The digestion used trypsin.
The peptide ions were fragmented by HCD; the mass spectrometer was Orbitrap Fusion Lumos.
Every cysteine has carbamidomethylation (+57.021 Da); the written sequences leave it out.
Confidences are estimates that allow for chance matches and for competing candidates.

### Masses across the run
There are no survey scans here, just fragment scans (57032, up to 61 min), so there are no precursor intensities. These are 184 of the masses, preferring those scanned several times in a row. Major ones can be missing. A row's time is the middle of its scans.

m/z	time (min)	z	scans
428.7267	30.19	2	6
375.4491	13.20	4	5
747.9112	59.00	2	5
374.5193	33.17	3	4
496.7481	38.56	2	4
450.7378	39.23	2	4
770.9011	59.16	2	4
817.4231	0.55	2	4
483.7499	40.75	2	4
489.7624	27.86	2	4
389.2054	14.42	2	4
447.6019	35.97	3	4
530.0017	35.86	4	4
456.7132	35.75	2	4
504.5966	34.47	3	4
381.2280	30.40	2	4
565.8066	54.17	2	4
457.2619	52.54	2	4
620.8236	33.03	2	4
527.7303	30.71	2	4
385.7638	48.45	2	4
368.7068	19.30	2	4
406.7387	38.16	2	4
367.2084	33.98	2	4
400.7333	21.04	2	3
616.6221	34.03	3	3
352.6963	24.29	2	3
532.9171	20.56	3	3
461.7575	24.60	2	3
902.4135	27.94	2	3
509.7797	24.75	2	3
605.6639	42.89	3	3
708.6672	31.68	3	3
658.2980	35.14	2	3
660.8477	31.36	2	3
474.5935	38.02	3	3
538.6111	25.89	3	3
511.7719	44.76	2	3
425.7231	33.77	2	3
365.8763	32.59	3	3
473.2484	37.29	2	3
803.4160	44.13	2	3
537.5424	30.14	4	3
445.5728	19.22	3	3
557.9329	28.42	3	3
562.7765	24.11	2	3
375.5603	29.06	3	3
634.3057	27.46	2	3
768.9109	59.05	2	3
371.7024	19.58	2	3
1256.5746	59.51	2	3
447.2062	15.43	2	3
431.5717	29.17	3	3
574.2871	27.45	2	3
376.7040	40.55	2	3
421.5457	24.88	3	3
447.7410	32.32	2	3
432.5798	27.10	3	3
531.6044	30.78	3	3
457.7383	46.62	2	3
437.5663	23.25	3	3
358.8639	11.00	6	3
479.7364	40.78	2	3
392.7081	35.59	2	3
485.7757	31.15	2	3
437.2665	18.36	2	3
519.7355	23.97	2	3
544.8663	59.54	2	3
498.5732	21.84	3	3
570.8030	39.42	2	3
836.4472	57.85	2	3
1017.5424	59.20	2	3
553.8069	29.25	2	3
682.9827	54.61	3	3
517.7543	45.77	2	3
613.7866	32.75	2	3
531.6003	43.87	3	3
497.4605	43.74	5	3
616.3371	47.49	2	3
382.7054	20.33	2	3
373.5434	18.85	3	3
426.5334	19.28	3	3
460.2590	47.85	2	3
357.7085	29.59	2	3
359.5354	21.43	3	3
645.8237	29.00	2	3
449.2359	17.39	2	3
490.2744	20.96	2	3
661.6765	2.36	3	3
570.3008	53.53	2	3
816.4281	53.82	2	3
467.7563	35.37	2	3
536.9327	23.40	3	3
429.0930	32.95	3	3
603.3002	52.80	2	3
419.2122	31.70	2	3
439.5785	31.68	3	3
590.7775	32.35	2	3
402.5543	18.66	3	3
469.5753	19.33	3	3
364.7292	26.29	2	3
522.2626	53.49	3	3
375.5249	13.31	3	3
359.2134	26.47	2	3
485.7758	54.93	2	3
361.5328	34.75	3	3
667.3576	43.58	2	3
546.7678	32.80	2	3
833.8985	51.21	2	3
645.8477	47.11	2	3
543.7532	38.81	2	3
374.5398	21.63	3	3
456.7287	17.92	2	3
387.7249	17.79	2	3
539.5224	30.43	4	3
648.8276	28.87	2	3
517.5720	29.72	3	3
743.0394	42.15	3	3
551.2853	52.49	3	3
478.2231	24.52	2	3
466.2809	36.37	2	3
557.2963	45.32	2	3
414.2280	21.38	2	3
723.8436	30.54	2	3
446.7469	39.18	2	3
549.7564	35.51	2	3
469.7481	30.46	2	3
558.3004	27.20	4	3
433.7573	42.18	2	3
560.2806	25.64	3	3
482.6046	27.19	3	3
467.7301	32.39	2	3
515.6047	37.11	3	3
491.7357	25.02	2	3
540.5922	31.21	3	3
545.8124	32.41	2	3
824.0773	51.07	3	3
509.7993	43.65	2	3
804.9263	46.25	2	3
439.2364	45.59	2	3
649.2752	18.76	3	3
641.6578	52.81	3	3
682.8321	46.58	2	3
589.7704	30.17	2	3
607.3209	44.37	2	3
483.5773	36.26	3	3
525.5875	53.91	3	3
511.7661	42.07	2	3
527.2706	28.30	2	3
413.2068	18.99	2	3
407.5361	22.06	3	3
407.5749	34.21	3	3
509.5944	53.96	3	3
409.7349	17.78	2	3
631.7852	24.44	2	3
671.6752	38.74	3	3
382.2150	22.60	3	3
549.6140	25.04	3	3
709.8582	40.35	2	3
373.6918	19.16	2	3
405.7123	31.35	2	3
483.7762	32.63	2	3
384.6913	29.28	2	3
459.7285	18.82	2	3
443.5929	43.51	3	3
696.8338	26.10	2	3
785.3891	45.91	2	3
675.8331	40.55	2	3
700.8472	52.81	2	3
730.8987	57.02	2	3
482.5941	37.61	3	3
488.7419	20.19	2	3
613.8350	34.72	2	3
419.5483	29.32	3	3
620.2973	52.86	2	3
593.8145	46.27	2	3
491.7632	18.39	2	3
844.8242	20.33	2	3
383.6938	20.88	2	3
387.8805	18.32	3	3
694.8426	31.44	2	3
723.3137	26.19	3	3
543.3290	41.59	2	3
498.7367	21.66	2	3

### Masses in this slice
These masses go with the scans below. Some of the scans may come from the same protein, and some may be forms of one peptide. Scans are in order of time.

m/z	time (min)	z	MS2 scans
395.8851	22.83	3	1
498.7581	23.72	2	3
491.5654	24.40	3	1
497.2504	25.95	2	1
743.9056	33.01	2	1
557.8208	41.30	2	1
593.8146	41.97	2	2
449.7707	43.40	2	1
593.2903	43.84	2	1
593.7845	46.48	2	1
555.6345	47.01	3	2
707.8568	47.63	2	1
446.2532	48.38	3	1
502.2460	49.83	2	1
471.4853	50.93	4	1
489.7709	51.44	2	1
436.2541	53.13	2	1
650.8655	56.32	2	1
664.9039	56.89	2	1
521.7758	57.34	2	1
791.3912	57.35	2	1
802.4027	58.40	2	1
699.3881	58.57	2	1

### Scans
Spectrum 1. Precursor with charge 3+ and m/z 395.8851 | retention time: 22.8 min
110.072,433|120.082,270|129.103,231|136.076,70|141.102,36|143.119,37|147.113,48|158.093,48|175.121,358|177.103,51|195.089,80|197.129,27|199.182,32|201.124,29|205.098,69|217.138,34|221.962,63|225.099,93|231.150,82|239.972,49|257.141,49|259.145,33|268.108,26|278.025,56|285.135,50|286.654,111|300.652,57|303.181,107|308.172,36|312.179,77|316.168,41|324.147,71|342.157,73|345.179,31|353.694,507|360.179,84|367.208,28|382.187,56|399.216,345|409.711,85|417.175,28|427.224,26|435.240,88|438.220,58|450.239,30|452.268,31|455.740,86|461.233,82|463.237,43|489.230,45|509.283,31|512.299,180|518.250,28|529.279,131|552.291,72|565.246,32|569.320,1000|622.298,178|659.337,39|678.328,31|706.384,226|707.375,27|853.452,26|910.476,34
Top candidate: KFGFHGISHR
Chance of being right: 99%
Matched peaks: {"y5": 569.320, "y6++": 353.694, "imm. H": 110.072, "y1": 175.121, "y3": 399.216, "imm. F": 120.082, "y6": 706.384, "y4": 512.299, "y9++": 529.279, "internal SH": 225.099, "y8++": 455.740, "internal HG": 195.089, "y2": 312.179, "internal GFH": 342.157, "y5-NH3": 552.291, "internal FG": 205.098, "b5-NH3++": 300.652, "y3-NH3": 382.187, "internal FG-CO": 177.103, "internal FH": 285.135, "internal FH-CO": 257.141, "y1-NH3": 158.093, "internal FGFH": 489.230, "b4-NH3": 463.237, "b3-NH3": 316.168, "internal HGI": 308.172, "y8": 910.476, "b2-NH3": 259.145, "y6-NH3++": 345.179, "internal IS": 201.124, "y7": 853.452, "y7++": 427.224}

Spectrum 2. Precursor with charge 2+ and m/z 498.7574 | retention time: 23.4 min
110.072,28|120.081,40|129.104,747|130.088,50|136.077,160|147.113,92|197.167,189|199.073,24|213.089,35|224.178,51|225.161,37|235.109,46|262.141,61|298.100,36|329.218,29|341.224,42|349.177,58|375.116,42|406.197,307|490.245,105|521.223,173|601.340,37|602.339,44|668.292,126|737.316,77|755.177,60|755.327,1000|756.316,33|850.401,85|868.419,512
Top candidate: KISFDGSDK
Chance of being right: 99%
Matched peaks: {"y7": 755.327, "y1-H2O": 129.104, "y8": 868.419, "y4": 406.197, "y5": 521.223, "y6": 668.292, "precursor-NH3++": 490.245, "y1": 147.113, "b8": 850.401, "y7-H2O": 737.316, "y2": 262.141, "y3": 349.177, "b2-H2O": 224.178, "y1-NH3": 130.088, "internal SF": 235.109, "internal DGSD": 375.116, "imm. F": 120.081, "b2-NH3": 225.161, "b3": 329.218}

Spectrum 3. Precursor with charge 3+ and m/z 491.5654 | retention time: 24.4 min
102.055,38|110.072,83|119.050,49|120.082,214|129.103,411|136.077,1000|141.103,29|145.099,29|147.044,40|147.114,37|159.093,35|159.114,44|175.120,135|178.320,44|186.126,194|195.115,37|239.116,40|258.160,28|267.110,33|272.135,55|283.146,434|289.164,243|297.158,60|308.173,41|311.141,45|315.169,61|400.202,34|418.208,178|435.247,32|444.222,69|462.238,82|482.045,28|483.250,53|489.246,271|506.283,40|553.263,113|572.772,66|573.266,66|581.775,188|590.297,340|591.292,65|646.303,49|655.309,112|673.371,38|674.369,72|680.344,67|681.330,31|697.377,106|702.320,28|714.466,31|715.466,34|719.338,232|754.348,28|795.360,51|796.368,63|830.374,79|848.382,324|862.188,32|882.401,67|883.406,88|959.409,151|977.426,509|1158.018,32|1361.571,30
Top candidate: YFGKEEETAENR
Chance of being right: 99%
Matched peaks: {"imm. Y": 136.077, "y8": 977.426, "a2": 283.146, "y5": 590.297, "y7": 848.382, "y4": 489.246, "y2": 289.164, "y6": 719.338, "imm. F": 120.082, "internal GK": 186.126, "y10++": 581.775, "y3": 418.208, "y8-H2O": 959.409, "y1": 175.120, "y9++": 553.263, "y11++": 655.309, "internal FGKE": 462.238, "y7-H2O": 830.374, "y10-H2O++": 572.772, "y5-NH3": 573.266, "internal GKE": 315.169, "internal GKE-H2O": 297.158, "y2-NH3": 272.135, "y11-H2O++": 646.303, "b2": 311.141, "imm. E": 102.055, "y3-H2O": 400.202, "b6": 754.348}

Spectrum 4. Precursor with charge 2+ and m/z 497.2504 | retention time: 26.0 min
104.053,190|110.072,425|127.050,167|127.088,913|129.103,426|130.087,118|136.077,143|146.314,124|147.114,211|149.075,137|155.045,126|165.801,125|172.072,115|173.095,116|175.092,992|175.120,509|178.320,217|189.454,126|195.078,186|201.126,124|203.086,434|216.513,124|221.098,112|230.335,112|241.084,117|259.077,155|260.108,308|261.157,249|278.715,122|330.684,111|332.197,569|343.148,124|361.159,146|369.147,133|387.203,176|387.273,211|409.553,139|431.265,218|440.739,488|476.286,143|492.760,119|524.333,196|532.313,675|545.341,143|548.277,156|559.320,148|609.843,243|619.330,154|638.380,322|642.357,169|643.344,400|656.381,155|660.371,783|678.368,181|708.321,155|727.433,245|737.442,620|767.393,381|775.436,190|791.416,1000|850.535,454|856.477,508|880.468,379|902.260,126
Top candidate: AMMQTVANK
Chance of being right: 99%
Matched peaks: {"y7": 791.416, "a2": 175.092, "y6": 660.371, "y5": 532.313, "y3": 332.197, "b2": 203.086, "y1-H2O": 129.103, "y6-NH3": 643.344, "y2": 261.157, "y4": 431.265, "y1": 147.114, "imm. M": 104.053, "y7-H2O++": 387.203, "y6-H2O": 642.357, "internal MQT": 361.159, "internal MQT-H2O": 343.148, "y1-NH3": 130.087, "y6++": 330.684}
Probable second peptide in the scan: GNTSGSHIVNHLVR, charge 3, m/z 497.60; its peaks: b2 172.072, y1 175.120, y3 387.273, y4 524.333, y5 638.380, y6 737.442, y7 850.535

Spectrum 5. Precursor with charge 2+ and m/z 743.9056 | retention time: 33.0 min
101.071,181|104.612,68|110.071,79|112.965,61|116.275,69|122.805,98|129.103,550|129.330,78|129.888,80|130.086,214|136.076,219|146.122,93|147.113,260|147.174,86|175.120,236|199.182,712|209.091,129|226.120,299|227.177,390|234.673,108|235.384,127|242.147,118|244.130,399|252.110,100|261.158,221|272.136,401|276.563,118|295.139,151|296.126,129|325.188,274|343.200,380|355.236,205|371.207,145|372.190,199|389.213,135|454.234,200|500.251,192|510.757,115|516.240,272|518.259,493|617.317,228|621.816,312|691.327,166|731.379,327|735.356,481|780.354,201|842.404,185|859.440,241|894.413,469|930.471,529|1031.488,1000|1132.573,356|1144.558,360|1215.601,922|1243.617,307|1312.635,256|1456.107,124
Top candidate: IIQTTAQNVEQNK
Chance of being right: 99%
Matched peaks: {"a2": 199.182, "y1-H2O": 129.103, "y8": 930.471, "y4": 518.259, "y2-NH3": 244.130, "b2": 227.177, "internal IQT": 343.200, "y10": 1132.573, "y6": 731.379, "y11-H2O++": 621.816, "y11-NH3": 1243.617, "internal IQT-H2O": 325.188, "y1": 147.113, "y7": 859.440, "y2": 261.158, "y1-NH3": 130.086, "b3": 355.236, "y3-NH3": 372.190, "y4-H2O": 500.251, "y7-NH3": 842.404, "imm. Q": 101.071, "y3-H2O": 371.207, "y3": 389.213}

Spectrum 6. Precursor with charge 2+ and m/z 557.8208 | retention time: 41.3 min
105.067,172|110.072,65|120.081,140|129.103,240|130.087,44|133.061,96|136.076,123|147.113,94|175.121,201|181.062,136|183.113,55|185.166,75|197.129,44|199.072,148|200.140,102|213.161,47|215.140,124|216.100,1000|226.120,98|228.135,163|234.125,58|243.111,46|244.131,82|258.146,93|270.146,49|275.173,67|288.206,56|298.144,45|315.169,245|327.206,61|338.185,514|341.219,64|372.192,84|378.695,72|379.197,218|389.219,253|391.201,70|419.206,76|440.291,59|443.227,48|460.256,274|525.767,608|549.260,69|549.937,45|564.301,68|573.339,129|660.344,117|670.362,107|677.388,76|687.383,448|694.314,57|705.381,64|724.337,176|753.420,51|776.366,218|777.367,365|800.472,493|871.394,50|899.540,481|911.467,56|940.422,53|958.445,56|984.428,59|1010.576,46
Top candidate: SQVINLANQK
Chance of being right: 99%
Matched peaks: {"b2": 216.100, "y7": 800.472, "y8": 899.540, "y6": 687.383, "y4": 460.256, "y3": 389.219, "b3": 315.169, "y1-H2O": 129.103, "internal QV": 228.135, "b2-NH3": 199.072, "y5": 573.339, "y6-NH3": 670.362, "internal QV-CO": 200.140, "y1": 147.113, "y2-NH3": 258.146, "y3-NH3": 372.192, "internal VI-CO": 185.166, "y2": 275.173, "internal QVI": 341.219, "internal VIN": 327.206, "internal VINL": 440.291, "y4-NH3": 443.227, "internal VI": 213.161, "internal NQ": 243.111, "y9-NH3": 1010.576, "b3-NH3": 298.144, "y1-NH3": 130.087}

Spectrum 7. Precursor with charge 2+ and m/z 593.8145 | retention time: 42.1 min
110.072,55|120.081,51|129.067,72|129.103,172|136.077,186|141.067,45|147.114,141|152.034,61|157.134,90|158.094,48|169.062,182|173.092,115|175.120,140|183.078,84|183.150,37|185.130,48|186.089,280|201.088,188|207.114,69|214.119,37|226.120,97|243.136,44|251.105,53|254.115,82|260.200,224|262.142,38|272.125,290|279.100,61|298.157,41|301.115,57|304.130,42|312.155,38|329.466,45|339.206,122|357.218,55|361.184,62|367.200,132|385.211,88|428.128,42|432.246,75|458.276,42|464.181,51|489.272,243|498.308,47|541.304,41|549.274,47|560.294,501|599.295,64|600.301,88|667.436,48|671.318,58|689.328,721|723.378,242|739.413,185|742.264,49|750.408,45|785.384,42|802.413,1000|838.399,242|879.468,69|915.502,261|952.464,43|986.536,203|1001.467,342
Top candidate: EAAILEAQGQ[Deamidated]R
Chance of being right: 90%
Matched peaks: {"y7": 802.413, "y6": 689.328, "b3": 272.125, "internal QG": 186.089, "y8": 915.502, "y9": 986.536, "b2": 201.088, "y1": 175.120, "b4-H2O": 367.200, "a2": 173.092, "internal AI-CO": 157.134, "b4": 385.211, "b2-H2O": 183.078, "b3-H2O": 254.115, "y3": 361.184, "y6-H2O": 671.318, "a4": 357.218, "y1-NH3": 158.094, "internal AI": 185.130, "internal LE": 243.136, "y7-NH3": 785.384}

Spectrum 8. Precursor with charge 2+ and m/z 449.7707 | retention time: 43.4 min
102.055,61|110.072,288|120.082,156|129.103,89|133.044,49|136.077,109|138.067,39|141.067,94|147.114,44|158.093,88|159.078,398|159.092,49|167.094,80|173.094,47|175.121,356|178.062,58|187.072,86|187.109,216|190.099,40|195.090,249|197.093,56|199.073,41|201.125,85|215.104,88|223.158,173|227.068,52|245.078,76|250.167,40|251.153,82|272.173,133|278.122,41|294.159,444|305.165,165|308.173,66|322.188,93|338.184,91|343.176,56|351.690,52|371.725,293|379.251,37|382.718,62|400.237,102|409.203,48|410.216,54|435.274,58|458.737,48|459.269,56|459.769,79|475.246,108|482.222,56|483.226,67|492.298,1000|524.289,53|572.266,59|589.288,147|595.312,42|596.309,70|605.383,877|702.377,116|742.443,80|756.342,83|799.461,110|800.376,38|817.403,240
Top candidate: VGHIGIFR
Chance of being right: 99%
Matched peaks: {"y4": 492.298, "y5": 605.383, "b3": 294.159, "y1": 175.121, "y6++": 371.725, "imm. H": 110.072, "internal GH": 195.090, "internal HI-CO": 223.158, "y2-NH3": 305.165, "imm. F": 120.082, "y7": 799.461, "y7++": 400.237, "y2": 322.188, "a2": 129.103, "y1-NH3": 158.093, "internal HI": 251.153, "internal GH-CO": 167.094, "y6": 742.443, "internal GHI": 308.173, "y3": 435.274}

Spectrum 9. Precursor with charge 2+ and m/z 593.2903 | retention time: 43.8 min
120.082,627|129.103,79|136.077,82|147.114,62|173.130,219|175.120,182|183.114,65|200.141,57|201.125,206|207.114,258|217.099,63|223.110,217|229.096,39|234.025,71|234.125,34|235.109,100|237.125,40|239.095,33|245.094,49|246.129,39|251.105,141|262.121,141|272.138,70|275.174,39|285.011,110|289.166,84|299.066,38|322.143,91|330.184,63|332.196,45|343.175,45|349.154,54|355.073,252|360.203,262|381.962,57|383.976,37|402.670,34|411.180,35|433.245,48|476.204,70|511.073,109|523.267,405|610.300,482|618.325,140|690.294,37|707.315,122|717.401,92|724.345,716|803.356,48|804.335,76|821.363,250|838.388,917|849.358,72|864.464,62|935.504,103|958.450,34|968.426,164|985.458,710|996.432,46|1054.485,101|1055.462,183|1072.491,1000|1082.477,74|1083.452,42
Top candidate: ISFNNSYANR
Chance of being right: 99%
Matched peaks: {"y9": 1072.491, "y7": 838.388, "y6": 724.345, "y8": 985.458, "imm. F": 120.082, "y5": 610.300, "y4": 523.267, "y3": 360.203, "internal SF-CO": 207.114, "y7-NH3": 821.363, "a2": 173.130, "internal SY-CO": 223.110, "b2": 201.125, "y9-NH3": 1055.462, "y1": 175.120, "y8-NH3": 968.426, "internal FN": 262.121, "internal SY": 251.105, "y6-NH3": 707.315, "y9-H2O": 1054.485, "internal SF": 235.109, "internal SYA": 322.143, "y2": 289.166, "imm. Y": 136.077, "y2-NH3": 272.138, "b2-H2O": 183.114, "internal SF-H2O": 217.099, "b3-H2O": 330.184, "internal SFN": 349.154, "y3-NH3": 343.175, "internal NN": 229.096, "y7-NH3++": 411.180, "internal FN-CO": 234.125}

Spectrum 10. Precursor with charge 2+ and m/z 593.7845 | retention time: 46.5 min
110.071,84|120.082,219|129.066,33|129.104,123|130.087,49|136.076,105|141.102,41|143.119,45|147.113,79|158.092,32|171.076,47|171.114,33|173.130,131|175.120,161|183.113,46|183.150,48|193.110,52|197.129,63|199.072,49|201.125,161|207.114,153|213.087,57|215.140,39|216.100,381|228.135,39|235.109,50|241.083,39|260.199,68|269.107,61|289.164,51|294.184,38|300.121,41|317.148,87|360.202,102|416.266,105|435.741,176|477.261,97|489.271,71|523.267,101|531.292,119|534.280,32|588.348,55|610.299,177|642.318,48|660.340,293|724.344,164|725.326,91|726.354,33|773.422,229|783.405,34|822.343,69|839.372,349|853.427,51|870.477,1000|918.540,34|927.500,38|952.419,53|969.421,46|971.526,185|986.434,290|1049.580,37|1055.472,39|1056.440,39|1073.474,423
Against scan 9, the neutral mass is about 0.99 Da heavier. The peaks in common include that scan's b2, y1, y2, y3, y4 and y5. Shifted by that mass: scan 9's y6 to 725.326, y7 to 839.372, y8 to 986.434, y9 to 1073.474.
Top candidate: ISFNN[Deamidated]SYANR
Chance of being right: 55%
Other possibilities: ISFN[Deamidated]NSYANR (prob. 40%)
Too few site-determining ions to place the modification firmly.
Matched peaks (top candidate): {"y9": 1073.474, "y7": 839.372, "y8": 986.434, "imm. F": 120.082, "y5": 610.299, "y1": 175.120, "b2": 201.125, "a2": 173.130, "imm. Y": 136.076, "y3": 360.202, "y4": 523.267, "y6": 725.326, "y7-NH3": 822.343, "y2": 289.164, "b2-H2O": 183.113, "y8-NH3": 969.421, "y9-H2O": 1055.472, "y9-NH3": 1056.440, "y1-NH3": 158.092}

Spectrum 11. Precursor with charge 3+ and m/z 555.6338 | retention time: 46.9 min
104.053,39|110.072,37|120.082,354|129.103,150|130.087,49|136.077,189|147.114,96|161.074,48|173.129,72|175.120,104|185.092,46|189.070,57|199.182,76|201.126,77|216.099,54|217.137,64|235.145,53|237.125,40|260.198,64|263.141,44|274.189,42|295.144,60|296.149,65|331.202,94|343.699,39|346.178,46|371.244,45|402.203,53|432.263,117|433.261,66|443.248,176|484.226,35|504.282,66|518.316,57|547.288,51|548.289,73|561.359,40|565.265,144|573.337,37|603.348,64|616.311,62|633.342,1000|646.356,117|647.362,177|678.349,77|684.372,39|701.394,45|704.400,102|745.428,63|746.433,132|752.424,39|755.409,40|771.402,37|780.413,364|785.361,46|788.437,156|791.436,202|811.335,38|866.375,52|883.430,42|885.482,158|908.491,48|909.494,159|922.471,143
Top candidate: RLTFDFPSQNKPSK
Chance of being right: 99%
Matched peaks: {"b5": 633.342, "b6": 780.413, "imm. F": 120.082, "y8++": 443.248, "y8": 885.482, "y7": 788.437, "y1-H2O": 129.103, "y1": 147.114, "y3": 331.202, "b5-NH3": 616.311, "b4": 518.316, "internal SQ": 216.099, "y1-NH3": 130.087, "internal PS": 185.092, "b3": 371.244, "y6": 701.394, "y6-NH3": 684.372, "y7-NH3": 771.402, "y5": 573.337}
Probable second peptide in the scan: VTYVVDGVTR, charge 2, m/z 554.81; its peaks: y1 175.120, b2 201.126, y4 432.263, y5 547.288, y6 646.356, y7 745.428, y8 908.491

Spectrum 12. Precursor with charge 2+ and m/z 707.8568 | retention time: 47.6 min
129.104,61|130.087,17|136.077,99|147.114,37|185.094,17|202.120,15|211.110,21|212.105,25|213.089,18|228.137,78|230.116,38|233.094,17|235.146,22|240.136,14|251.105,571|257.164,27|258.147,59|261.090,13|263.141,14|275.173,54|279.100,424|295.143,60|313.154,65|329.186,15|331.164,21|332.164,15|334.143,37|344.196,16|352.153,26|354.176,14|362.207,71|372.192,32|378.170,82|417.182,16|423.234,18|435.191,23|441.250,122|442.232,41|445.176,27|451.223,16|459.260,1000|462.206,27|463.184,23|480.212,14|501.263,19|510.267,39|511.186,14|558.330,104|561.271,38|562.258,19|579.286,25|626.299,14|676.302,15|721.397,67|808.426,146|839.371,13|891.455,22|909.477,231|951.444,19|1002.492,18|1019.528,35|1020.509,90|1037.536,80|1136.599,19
Top candidate: DYVQTSYVPSQK
Chance of being right: 90%
Matched peaks: {"y4": 459.260, "a2": 251.105, "b2": 279.100, "y8": 909.477, "y7": 808.426, "y4-H2O": 441.250, "y5": 558.330, "imm. Y": 136.077, "y9-NH3": 1020.509, "b3": 378.170, "y9": 1037.536, "internal VQ": 228.137, "y3": 362.207, "y6": 721.397, "internal PSQ": 313.154, "y1-H2O": 129.104, "internal PSQ-H2O": 295.143, "y2-NH3": 258.147, "y2": 275.173, "y4-NH3": 442.232, "y9-H2O++": 510.267, "internal QT": 230.116, "internal TSY-H2O": 334.143, "y1": 147.114, "y9-H2O": 1019.528, "y2-H2O": 257.164, "internal TSY": 352.153, "internal QT-H2O": 212.105, "internal YV-CO": 235.146, "y10": 1136.599, "internal PS": 185.094, "y1-NH3": 130.087, "internal TSYV": 451.223, "y3-H2O": 344.196, "b6-H2O": 676.302, "internal VQT": 329.186, "internal QT-CO": 202.120, "internal QTSY": 480.212, "internal YV": 263.141, "b7-H2O": 839.371, "b2-H2O": 261.090}

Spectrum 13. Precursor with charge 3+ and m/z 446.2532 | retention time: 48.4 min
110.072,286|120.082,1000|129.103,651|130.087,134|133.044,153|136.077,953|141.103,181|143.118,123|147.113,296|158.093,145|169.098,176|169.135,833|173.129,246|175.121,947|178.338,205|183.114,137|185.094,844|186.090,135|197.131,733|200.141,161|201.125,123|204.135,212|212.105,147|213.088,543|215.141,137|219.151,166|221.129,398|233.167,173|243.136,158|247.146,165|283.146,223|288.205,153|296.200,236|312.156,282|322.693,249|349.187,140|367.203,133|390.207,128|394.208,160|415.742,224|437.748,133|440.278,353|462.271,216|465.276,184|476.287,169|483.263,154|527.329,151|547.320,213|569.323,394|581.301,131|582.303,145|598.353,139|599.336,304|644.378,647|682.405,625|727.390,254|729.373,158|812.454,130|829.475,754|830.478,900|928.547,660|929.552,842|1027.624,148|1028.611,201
Top candidate: PDPVVFLEHKR
Chance of being right: 99%
Matched peaks: {"imm. F": 120.082, "y1": 175.121, "a2": 185.094, "y6": 829.475, "y7": 928.547, "y5": 682.405, "b2": 213.088, "y4": 569.323, "y3": 440.278, "imm. H": 110.072, "internal DPV": 312.156, "internal PVV": 296.200, "y8": 1027.624, "y1-NH3": 158.093, "y6-NH3": 812.454, "internal FLE": 390.207}

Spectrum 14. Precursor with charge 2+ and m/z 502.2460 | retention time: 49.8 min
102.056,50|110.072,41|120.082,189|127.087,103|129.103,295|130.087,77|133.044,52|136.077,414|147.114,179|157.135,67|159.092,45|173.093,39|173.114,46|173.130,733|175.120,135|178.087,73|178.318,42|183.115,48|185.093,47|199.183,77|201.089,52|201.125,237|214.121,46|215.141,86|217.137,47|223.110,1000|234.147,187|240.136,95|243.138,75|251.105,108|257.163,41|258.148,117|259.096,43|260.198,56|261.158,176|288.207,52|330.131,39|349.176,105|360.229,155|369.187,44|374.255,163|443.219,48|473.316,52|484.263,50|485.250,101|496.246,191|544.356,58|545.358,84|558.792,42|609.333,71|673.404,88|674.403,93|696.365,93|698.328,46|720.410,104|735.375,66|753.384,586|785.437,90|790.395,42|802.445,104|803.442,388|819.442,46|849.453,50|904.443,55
Top candidate: SYGSIFDSK
Chance of being right: 99%
Matched peaks: {"a2": 223.110, "y7": 753.384, "imm. Y": 136.077, "y1-H2O": 129.103, "y4": 496.246, "imm. F": 120.082, "y2": 234.147, "y1": 147.114, "internal GSI": 258.148, "b2": 251.105, "y3": 349.176, "internal GSI-H2O": 240.136, "y6": 696.365, "y1-NH3": 130.087, "y5": 609.333, "y7-H2O": 735.375}

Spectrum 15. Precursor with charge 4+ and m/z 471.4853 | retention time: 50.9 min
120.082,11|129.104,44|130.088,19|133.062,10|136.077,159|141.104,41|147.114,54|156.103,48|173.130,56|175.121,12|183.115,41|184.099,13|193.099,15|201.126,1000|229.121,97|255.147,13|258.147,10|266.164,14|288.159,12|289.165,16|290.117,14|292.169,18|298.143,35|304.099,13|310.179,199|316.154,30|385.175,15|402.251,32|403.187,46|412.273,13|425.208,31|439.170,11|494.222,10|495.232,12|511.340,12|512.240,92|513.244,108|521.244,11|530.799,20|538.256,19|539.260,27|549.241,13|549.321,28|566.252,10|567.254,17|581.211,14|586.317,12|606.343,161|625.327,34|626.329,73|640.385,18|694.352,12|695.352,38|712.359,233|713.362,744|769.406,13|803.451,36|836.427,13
Top candidate: MDGYNLESGLYEVHKK
Chance of being right: 90%
Matched peaks: {"imm. Y": 136.077, "y1": 147.114, "y1-H2O": 129.104, "y6": 803.451, "y9++": 530.799, "y1-NH3": 130.088, "y5": 640.385, "b5": 581.211, "y3": 412.273, "b3": 304.099, "y4": 511.340, "y10-H2O++": 586.317}

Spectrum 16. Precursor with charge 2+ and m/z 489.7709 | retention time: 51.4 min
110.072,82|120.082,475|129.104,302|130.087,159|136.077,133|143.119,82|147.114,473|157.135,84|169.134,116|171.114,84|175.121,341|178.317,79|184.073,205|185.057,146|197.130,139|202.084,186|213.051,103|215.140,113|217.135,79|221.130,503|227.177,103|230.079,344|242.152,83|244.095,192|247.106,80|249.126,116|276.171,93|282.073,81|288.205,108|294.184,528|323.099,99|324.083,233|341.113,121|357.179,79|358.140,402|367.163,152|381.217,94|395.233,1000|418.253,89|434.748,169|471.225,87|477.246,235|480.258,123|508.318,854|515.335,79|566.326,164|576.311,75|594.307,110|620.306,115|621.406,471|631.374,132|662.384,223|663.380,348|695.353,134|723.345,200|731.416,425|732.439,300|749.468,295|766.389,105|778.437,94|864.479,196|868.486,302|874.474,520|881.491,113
Top candidate: NDQIITFK
Chance of being right: 99%
Matched peaks: {"y3": 395.233, "y4": 508.318, "y2": 294.184, "internal TF-CO": 221.130, "imm. F": 120.082, "y1": 147.114, "y5": 621.406, "b3": 358.140, "b2": 230.079, "y1-H2O": 129.104, "y6-NH3": 732.439, "y6": 749.468, "internal DQ": 244.095, "a2": 202.084, "y1-NH3": 130.087, "internal IT-H2O": 197.130, "b3-NH3": 341.113, "internal TF": 249.126, "internal IT": 215.140, "internal II": 227.177, "b2-NH3": 213.051, "y2-H2O": 276.171, "b4": 471.225, "internal QI": 242.152, "internal DQI": 357.179}
Probable second peptide in the scan: RPPENEAPPVPFLHAQR, charge 4, m/z 489.51; its peaks: y1 175.121, b4 480.258, b5 594.307, b6 723.345, y7 868.486

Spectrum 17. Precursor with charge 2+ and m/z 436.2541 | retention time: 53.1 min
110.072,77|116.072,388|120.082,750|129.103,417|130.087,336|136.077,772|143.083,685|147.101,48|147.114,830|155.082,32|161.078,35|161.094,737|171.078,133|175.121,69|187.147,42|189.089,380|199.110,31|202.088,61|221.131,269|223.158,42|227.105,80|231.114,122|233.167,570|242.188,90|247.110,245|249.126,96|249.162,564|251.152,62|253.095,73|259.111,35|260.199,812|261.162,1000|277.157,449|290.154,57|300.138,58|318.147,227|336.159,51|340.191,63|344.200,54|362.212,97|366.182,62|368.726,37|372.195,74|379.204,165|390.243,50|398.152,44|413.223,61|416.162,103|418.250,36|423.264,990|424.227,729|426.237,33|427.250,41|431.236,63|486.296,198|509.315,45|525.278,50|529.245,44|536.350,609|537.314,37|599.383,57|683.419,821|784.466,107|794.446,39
Top candidate: STFIYIK
Chance of being right: 98%
Matched peaks: {"internal FI": 261.162, "y3": 423.264, "y1": 147.114, "y5": 683.419, "y2": 260.199, "imm. Y": 136.077, "imm. F": 120.082, "a2": 161.094, "internal FIY": 424.227, "y4": 536.350, "internal FI-CO": 233.167, "internal IY-CO": 249.162, "internal IY": 277.157, "y1-H2O": 129.103, "b2": 189.089, "y1-NH3": 130.087, "internal TF-CO": 221.131, "b3-H2O": 318.147, "b2-H2O": 171.078, "internal TF-H2O": 231.114, "y6": 784.466, "internal TFI": 362.212, "internal TF": 249.126, "y2-H2O": 242.188, "b4-H2O": 431.236, "internal TFI-H2O": 344.200, "b3": 336.159, "internal IYI": 390.243, "internal TFIY": 525.278, "precursor-H2O++": 427.250, "internal FIYI": 537.314}

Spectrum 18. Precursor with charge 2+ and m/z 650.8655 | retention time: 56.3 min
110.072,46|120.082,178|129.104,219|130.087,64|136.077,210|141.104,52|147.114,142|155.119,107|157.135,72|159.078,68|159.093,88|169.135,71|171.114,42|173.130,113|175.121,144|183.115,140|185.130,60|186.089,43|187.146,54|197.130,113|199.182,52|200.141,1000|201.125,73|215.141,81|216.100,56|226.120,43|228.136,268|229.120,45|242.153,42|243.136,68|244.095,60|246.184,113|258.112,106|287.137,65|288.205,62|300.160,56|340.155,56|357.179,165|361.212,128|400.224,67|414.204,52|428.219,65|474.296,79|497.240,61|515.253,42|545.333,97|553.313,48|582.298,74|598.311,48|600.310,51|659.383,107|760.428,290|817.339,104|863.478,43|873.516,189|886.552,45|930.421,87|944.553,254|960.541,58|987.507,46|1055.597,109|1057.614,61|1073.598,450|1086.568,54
Top candidate: NIEALTNAIDVK
Chance of being right: 99%
Matched peaks: {"a2": 200.141, "y10": 1073.598, "y7": 760.428, "b2": 228.136, "y9": 944.553, "y1-H2O": 129.104, "y8": 873.516, "b3": 357.179, "y1": 147.114, "y3": 361.212, "internal LT-H2O": 197.130, "y2": 246.184, "y10-H2O": 1055.597, "y6": 659.383, "y5": 545.333, "internal LT": 215.141, "y4": 474.296, "internal ID-CO": 201.125, "internal AL-CO": 157.135, "internal IE": 243.136, "a4": 400.224, "b4": 428.219, "internal TNA": 287.137, "y1-NH3": 130.087, "internal AL": 185.130, "internal TN": 216.100, "internal AID": 300.160, "b3-NH3": 340.155, "internal LT-CO": 187.146, "internal NAID": 414.204, "internal ID": 229.120, "internal NA": 186.089}

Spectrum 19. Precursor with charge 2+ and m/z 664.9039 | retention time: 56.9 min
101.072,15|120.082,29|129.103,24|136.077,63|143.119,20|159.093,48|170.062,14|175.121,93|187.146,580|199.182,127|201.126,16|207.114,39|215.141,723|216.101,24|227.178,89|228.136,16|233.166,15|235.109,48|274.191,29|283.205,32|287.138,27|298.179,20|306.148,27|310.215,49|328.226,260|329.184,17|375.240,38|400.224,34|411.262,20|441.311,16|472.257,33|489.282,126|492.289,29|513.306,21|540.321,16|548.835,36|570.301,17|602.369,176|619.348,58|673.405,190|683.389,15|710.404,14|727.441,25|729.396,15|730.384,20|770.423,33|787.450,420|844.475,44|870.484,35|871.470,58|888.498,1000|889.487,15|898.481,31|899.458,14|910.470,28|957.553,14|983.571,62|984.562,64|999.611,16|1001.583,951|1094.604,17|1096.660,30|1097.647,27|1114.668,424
Top candidate: TLILTNALNTVR
Chance of being right: 99%
Matched peaks: {"y8": 888.498, "y9": 1001.583, "b2": 215.141, "a2": 187.146, "y10": 1114.668, "y7": 787.450, "b3": 328.226, "y6": 673.405, "y5": 602.369, "internal LI-CO": 199.182, "y4": 489.282, "y1": 175.121, "internal LI": 227.178, "y9-NH3": 984.562, "y9-H2O": 983.571, "y8-NH3": 871.470, "b3-H2O": 310.215, "y3": 375.240, "y10-H2O++": 548.835, "y8-H2O": 870.484, "internal LTNA": 400.224, "y4-NH3": 472.257, "y7-NH3": 770.423, "y10-H2O": 1096.660, "y2": 274.191, "y9-H2O++": 492.289, "internal TNA": 287.138, "y10-NH3": 1097.647, "b7": 727.441, "internal TN": 216.101, "internal LTN": 329.184, "internal TV": 201.126, "internal LN": 228.136, "b4": 441.311}

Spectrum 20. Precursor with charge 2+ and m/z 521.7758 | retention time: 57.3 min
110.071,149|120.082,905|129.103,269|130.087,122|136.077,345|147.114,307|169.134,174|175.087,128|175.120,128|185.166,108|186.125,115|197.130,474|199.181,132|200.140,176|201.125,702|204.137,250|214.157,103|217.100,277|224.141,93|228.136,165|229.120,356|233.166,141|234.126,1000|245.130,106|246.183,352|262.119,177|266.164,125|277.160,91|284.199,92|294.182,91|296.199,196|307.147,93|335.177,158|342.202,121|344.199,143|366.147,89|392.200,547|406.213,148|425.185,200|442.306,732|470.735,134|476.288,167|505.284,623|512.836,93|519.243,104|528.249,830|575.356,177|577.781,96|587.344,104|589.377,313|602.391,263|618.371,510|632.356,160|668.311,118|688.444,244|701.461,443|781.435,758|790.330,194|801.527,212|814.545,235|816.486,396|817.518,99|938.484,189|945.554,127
Top candidate: NFYLLGMGK
Chance of being right: 99%
Matched peaks: {"a2": 234.126, "imm. F": 120.082, "y7": 781.435, "y5": 505.284, "y4": 392.200, "y6": 618.371, "imm. Y": 136.077, "y1": 147.114, "y1-H2O": 129.103, "y2": 204.137, "b3": 425.185, "b2": 262.119, "y3": 335.177, "y1-NH3": 130.087, "y2-H2O": 186.125, "internal LLG": 284.199}

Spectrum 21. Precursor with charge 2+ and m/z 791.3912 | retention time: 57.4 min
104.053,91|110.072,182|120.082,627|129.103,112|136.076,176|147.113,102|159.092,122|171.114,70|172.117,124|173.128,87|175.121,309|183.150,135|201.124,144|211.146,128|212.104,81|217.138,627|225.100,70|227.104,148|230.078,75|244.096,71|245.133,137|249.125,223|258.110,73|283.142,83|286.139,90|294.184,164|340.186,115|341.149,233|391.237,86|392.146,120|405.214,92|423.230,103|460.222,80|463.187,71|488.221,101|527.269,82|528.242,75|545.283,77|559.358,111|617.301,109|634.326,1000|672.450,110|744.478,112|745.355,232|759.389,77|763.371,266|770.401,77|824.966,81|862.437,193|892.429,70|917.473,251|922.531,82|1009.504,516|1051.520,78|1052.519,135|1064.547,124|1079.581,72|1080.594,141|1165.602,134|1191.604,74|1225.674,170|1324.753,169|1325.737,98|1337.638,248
Top candidate: MLGDGVFVEPNEFK
Chance of being right: 99%
Matched peaks: {"y5": 634.326, "imm. F": 120.082, "a2": 217.138, "y8": 1009.504, "y6": 763.371, "y12": 1337.638, "internal EPN": 341.149, "y6-H2O": 745.355, "y7": 862.437, "y2": 294.184, "internal EP": 227.104, "b2": 245.133, "y10": 1165.602, "y1-H2O": 129.103, "y5-NH3": 617.301, "y3": 423.230, "y1": 147.113, "internal PNEF": 488.221, "y3-H2O": 405.214, "imm. M": 104.053, "internal PN": 212.104, "internal GDG": 230.078, "internal NE": 244.096, "internal LG": 171.114}

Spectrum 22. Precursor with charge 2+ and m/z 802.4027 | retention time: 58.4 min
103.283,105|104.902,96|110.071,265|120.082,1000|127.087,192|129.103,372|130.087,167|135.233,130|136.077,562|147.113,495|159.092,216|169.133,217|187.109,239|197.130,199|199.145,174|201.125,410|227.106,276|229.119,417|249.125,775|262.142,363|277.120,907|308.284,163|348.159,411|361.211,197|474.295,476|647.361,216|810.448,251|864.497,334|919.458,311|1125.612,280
Top candidate: FEAMNFNYILVDK
Chance of being right: 99%
Matched peaks: {"imm. F": 120.082, "b2": 277.120, "a2": 249.125, "imm. Y": 136.077, "y1": 147.113, "y4": 474.295, "b3": 348.159, "y1-H2O": 129.103, "y2": 262.142, "y7": 864.497, "y9": 1125.612, "y3": 361.211, "y1-NH3": 130.087}

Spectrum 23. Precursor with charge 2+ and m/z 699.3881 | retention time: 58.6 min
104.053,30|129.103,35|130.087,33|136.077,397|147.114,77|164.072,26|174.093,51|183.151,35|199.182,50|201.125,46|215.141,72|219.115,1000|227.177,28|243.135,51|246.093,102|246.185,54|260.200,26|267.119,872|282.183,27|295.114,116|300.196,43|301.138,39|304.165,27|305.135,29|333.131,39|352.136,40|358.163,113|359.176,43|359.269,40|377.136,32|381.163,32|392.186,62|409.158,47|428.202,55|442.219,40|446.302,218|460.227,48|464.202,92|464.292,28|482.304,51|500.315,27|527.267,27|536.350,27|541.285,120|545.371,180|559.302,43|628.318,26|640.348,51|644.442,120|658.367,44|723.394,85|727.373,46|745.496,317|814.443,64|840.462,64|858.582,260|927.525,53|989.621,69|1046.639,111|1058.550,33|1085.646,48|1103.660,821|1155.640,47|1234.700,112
Top candidate: YMGGMLTVVSLVK
Chance of being right: 99%
Matched peaks: {"a2": 267.119, "y11": 1103.660, "imm. Y": 136.077, "y7": 745.496, "y8": 858.582, "y4": 446.302, "y5": 545.371, "y6": 644.442, "b2": 295.114, "y12": 1234.700, "y10": 1046.639, "internal MGG": 246.093, "y1": 147.114, "internal LT": 215.141, "y9": 989.621, "y2": 246.185, "y11-H2O": 1085.646, "b4": 409.158, "internal TV": 201.125, "internal TVV": 300.196, "internal GGML": 359.176, "y3": 359.269, "b3": 352.136, "y1-H2O": 129.103, "y1-NH3": 130.087, "internal MGGM": 377.136, "a4": 381.163, "imm. M": 104.053, "internal TVV-H2O": 282.183}

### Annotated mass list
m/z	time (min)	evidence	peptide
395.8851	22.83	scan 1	KFGFHGISHR
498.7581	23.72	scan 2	KISFDGSDK
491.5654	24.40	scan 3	YFGKEEETAENR
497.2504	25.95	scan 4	AMMQTVANK
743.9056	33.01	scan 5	IIQTTAQNVEQNK
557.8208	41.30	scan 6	SQVINLANQK
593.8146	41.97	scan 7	EAAILEAQGQ[Deamidated]R
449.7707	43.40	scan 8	VGHIGIFR
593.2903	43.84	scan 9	ISFNNSYANR
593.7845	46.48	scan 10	ISFNN[Deamidated]SYANR (site uncertain)
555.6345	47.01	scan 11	RLTFDFPSQNKPSK
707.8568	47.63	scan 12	DYVQTSYVPSQK
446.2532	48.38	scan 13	PDPVVFLEHKR
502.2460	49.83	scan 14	SYGSIFDSK
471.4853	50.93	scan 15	MDGYNLESGLYEVHKK
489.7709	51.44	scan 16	NDQIITFK
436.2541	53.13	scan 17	STFIYIK
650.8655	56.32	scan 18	NIEALTNAIDVK
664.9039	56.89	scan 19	TLILTNALNTVR
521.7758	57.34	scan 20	NFYLLGMGK
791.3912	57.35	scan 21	MLGDGVFVEPNEFK
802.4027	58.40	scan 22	FEAMNFNYILVDK
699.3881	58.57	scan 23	YMGGMLTVVSLVK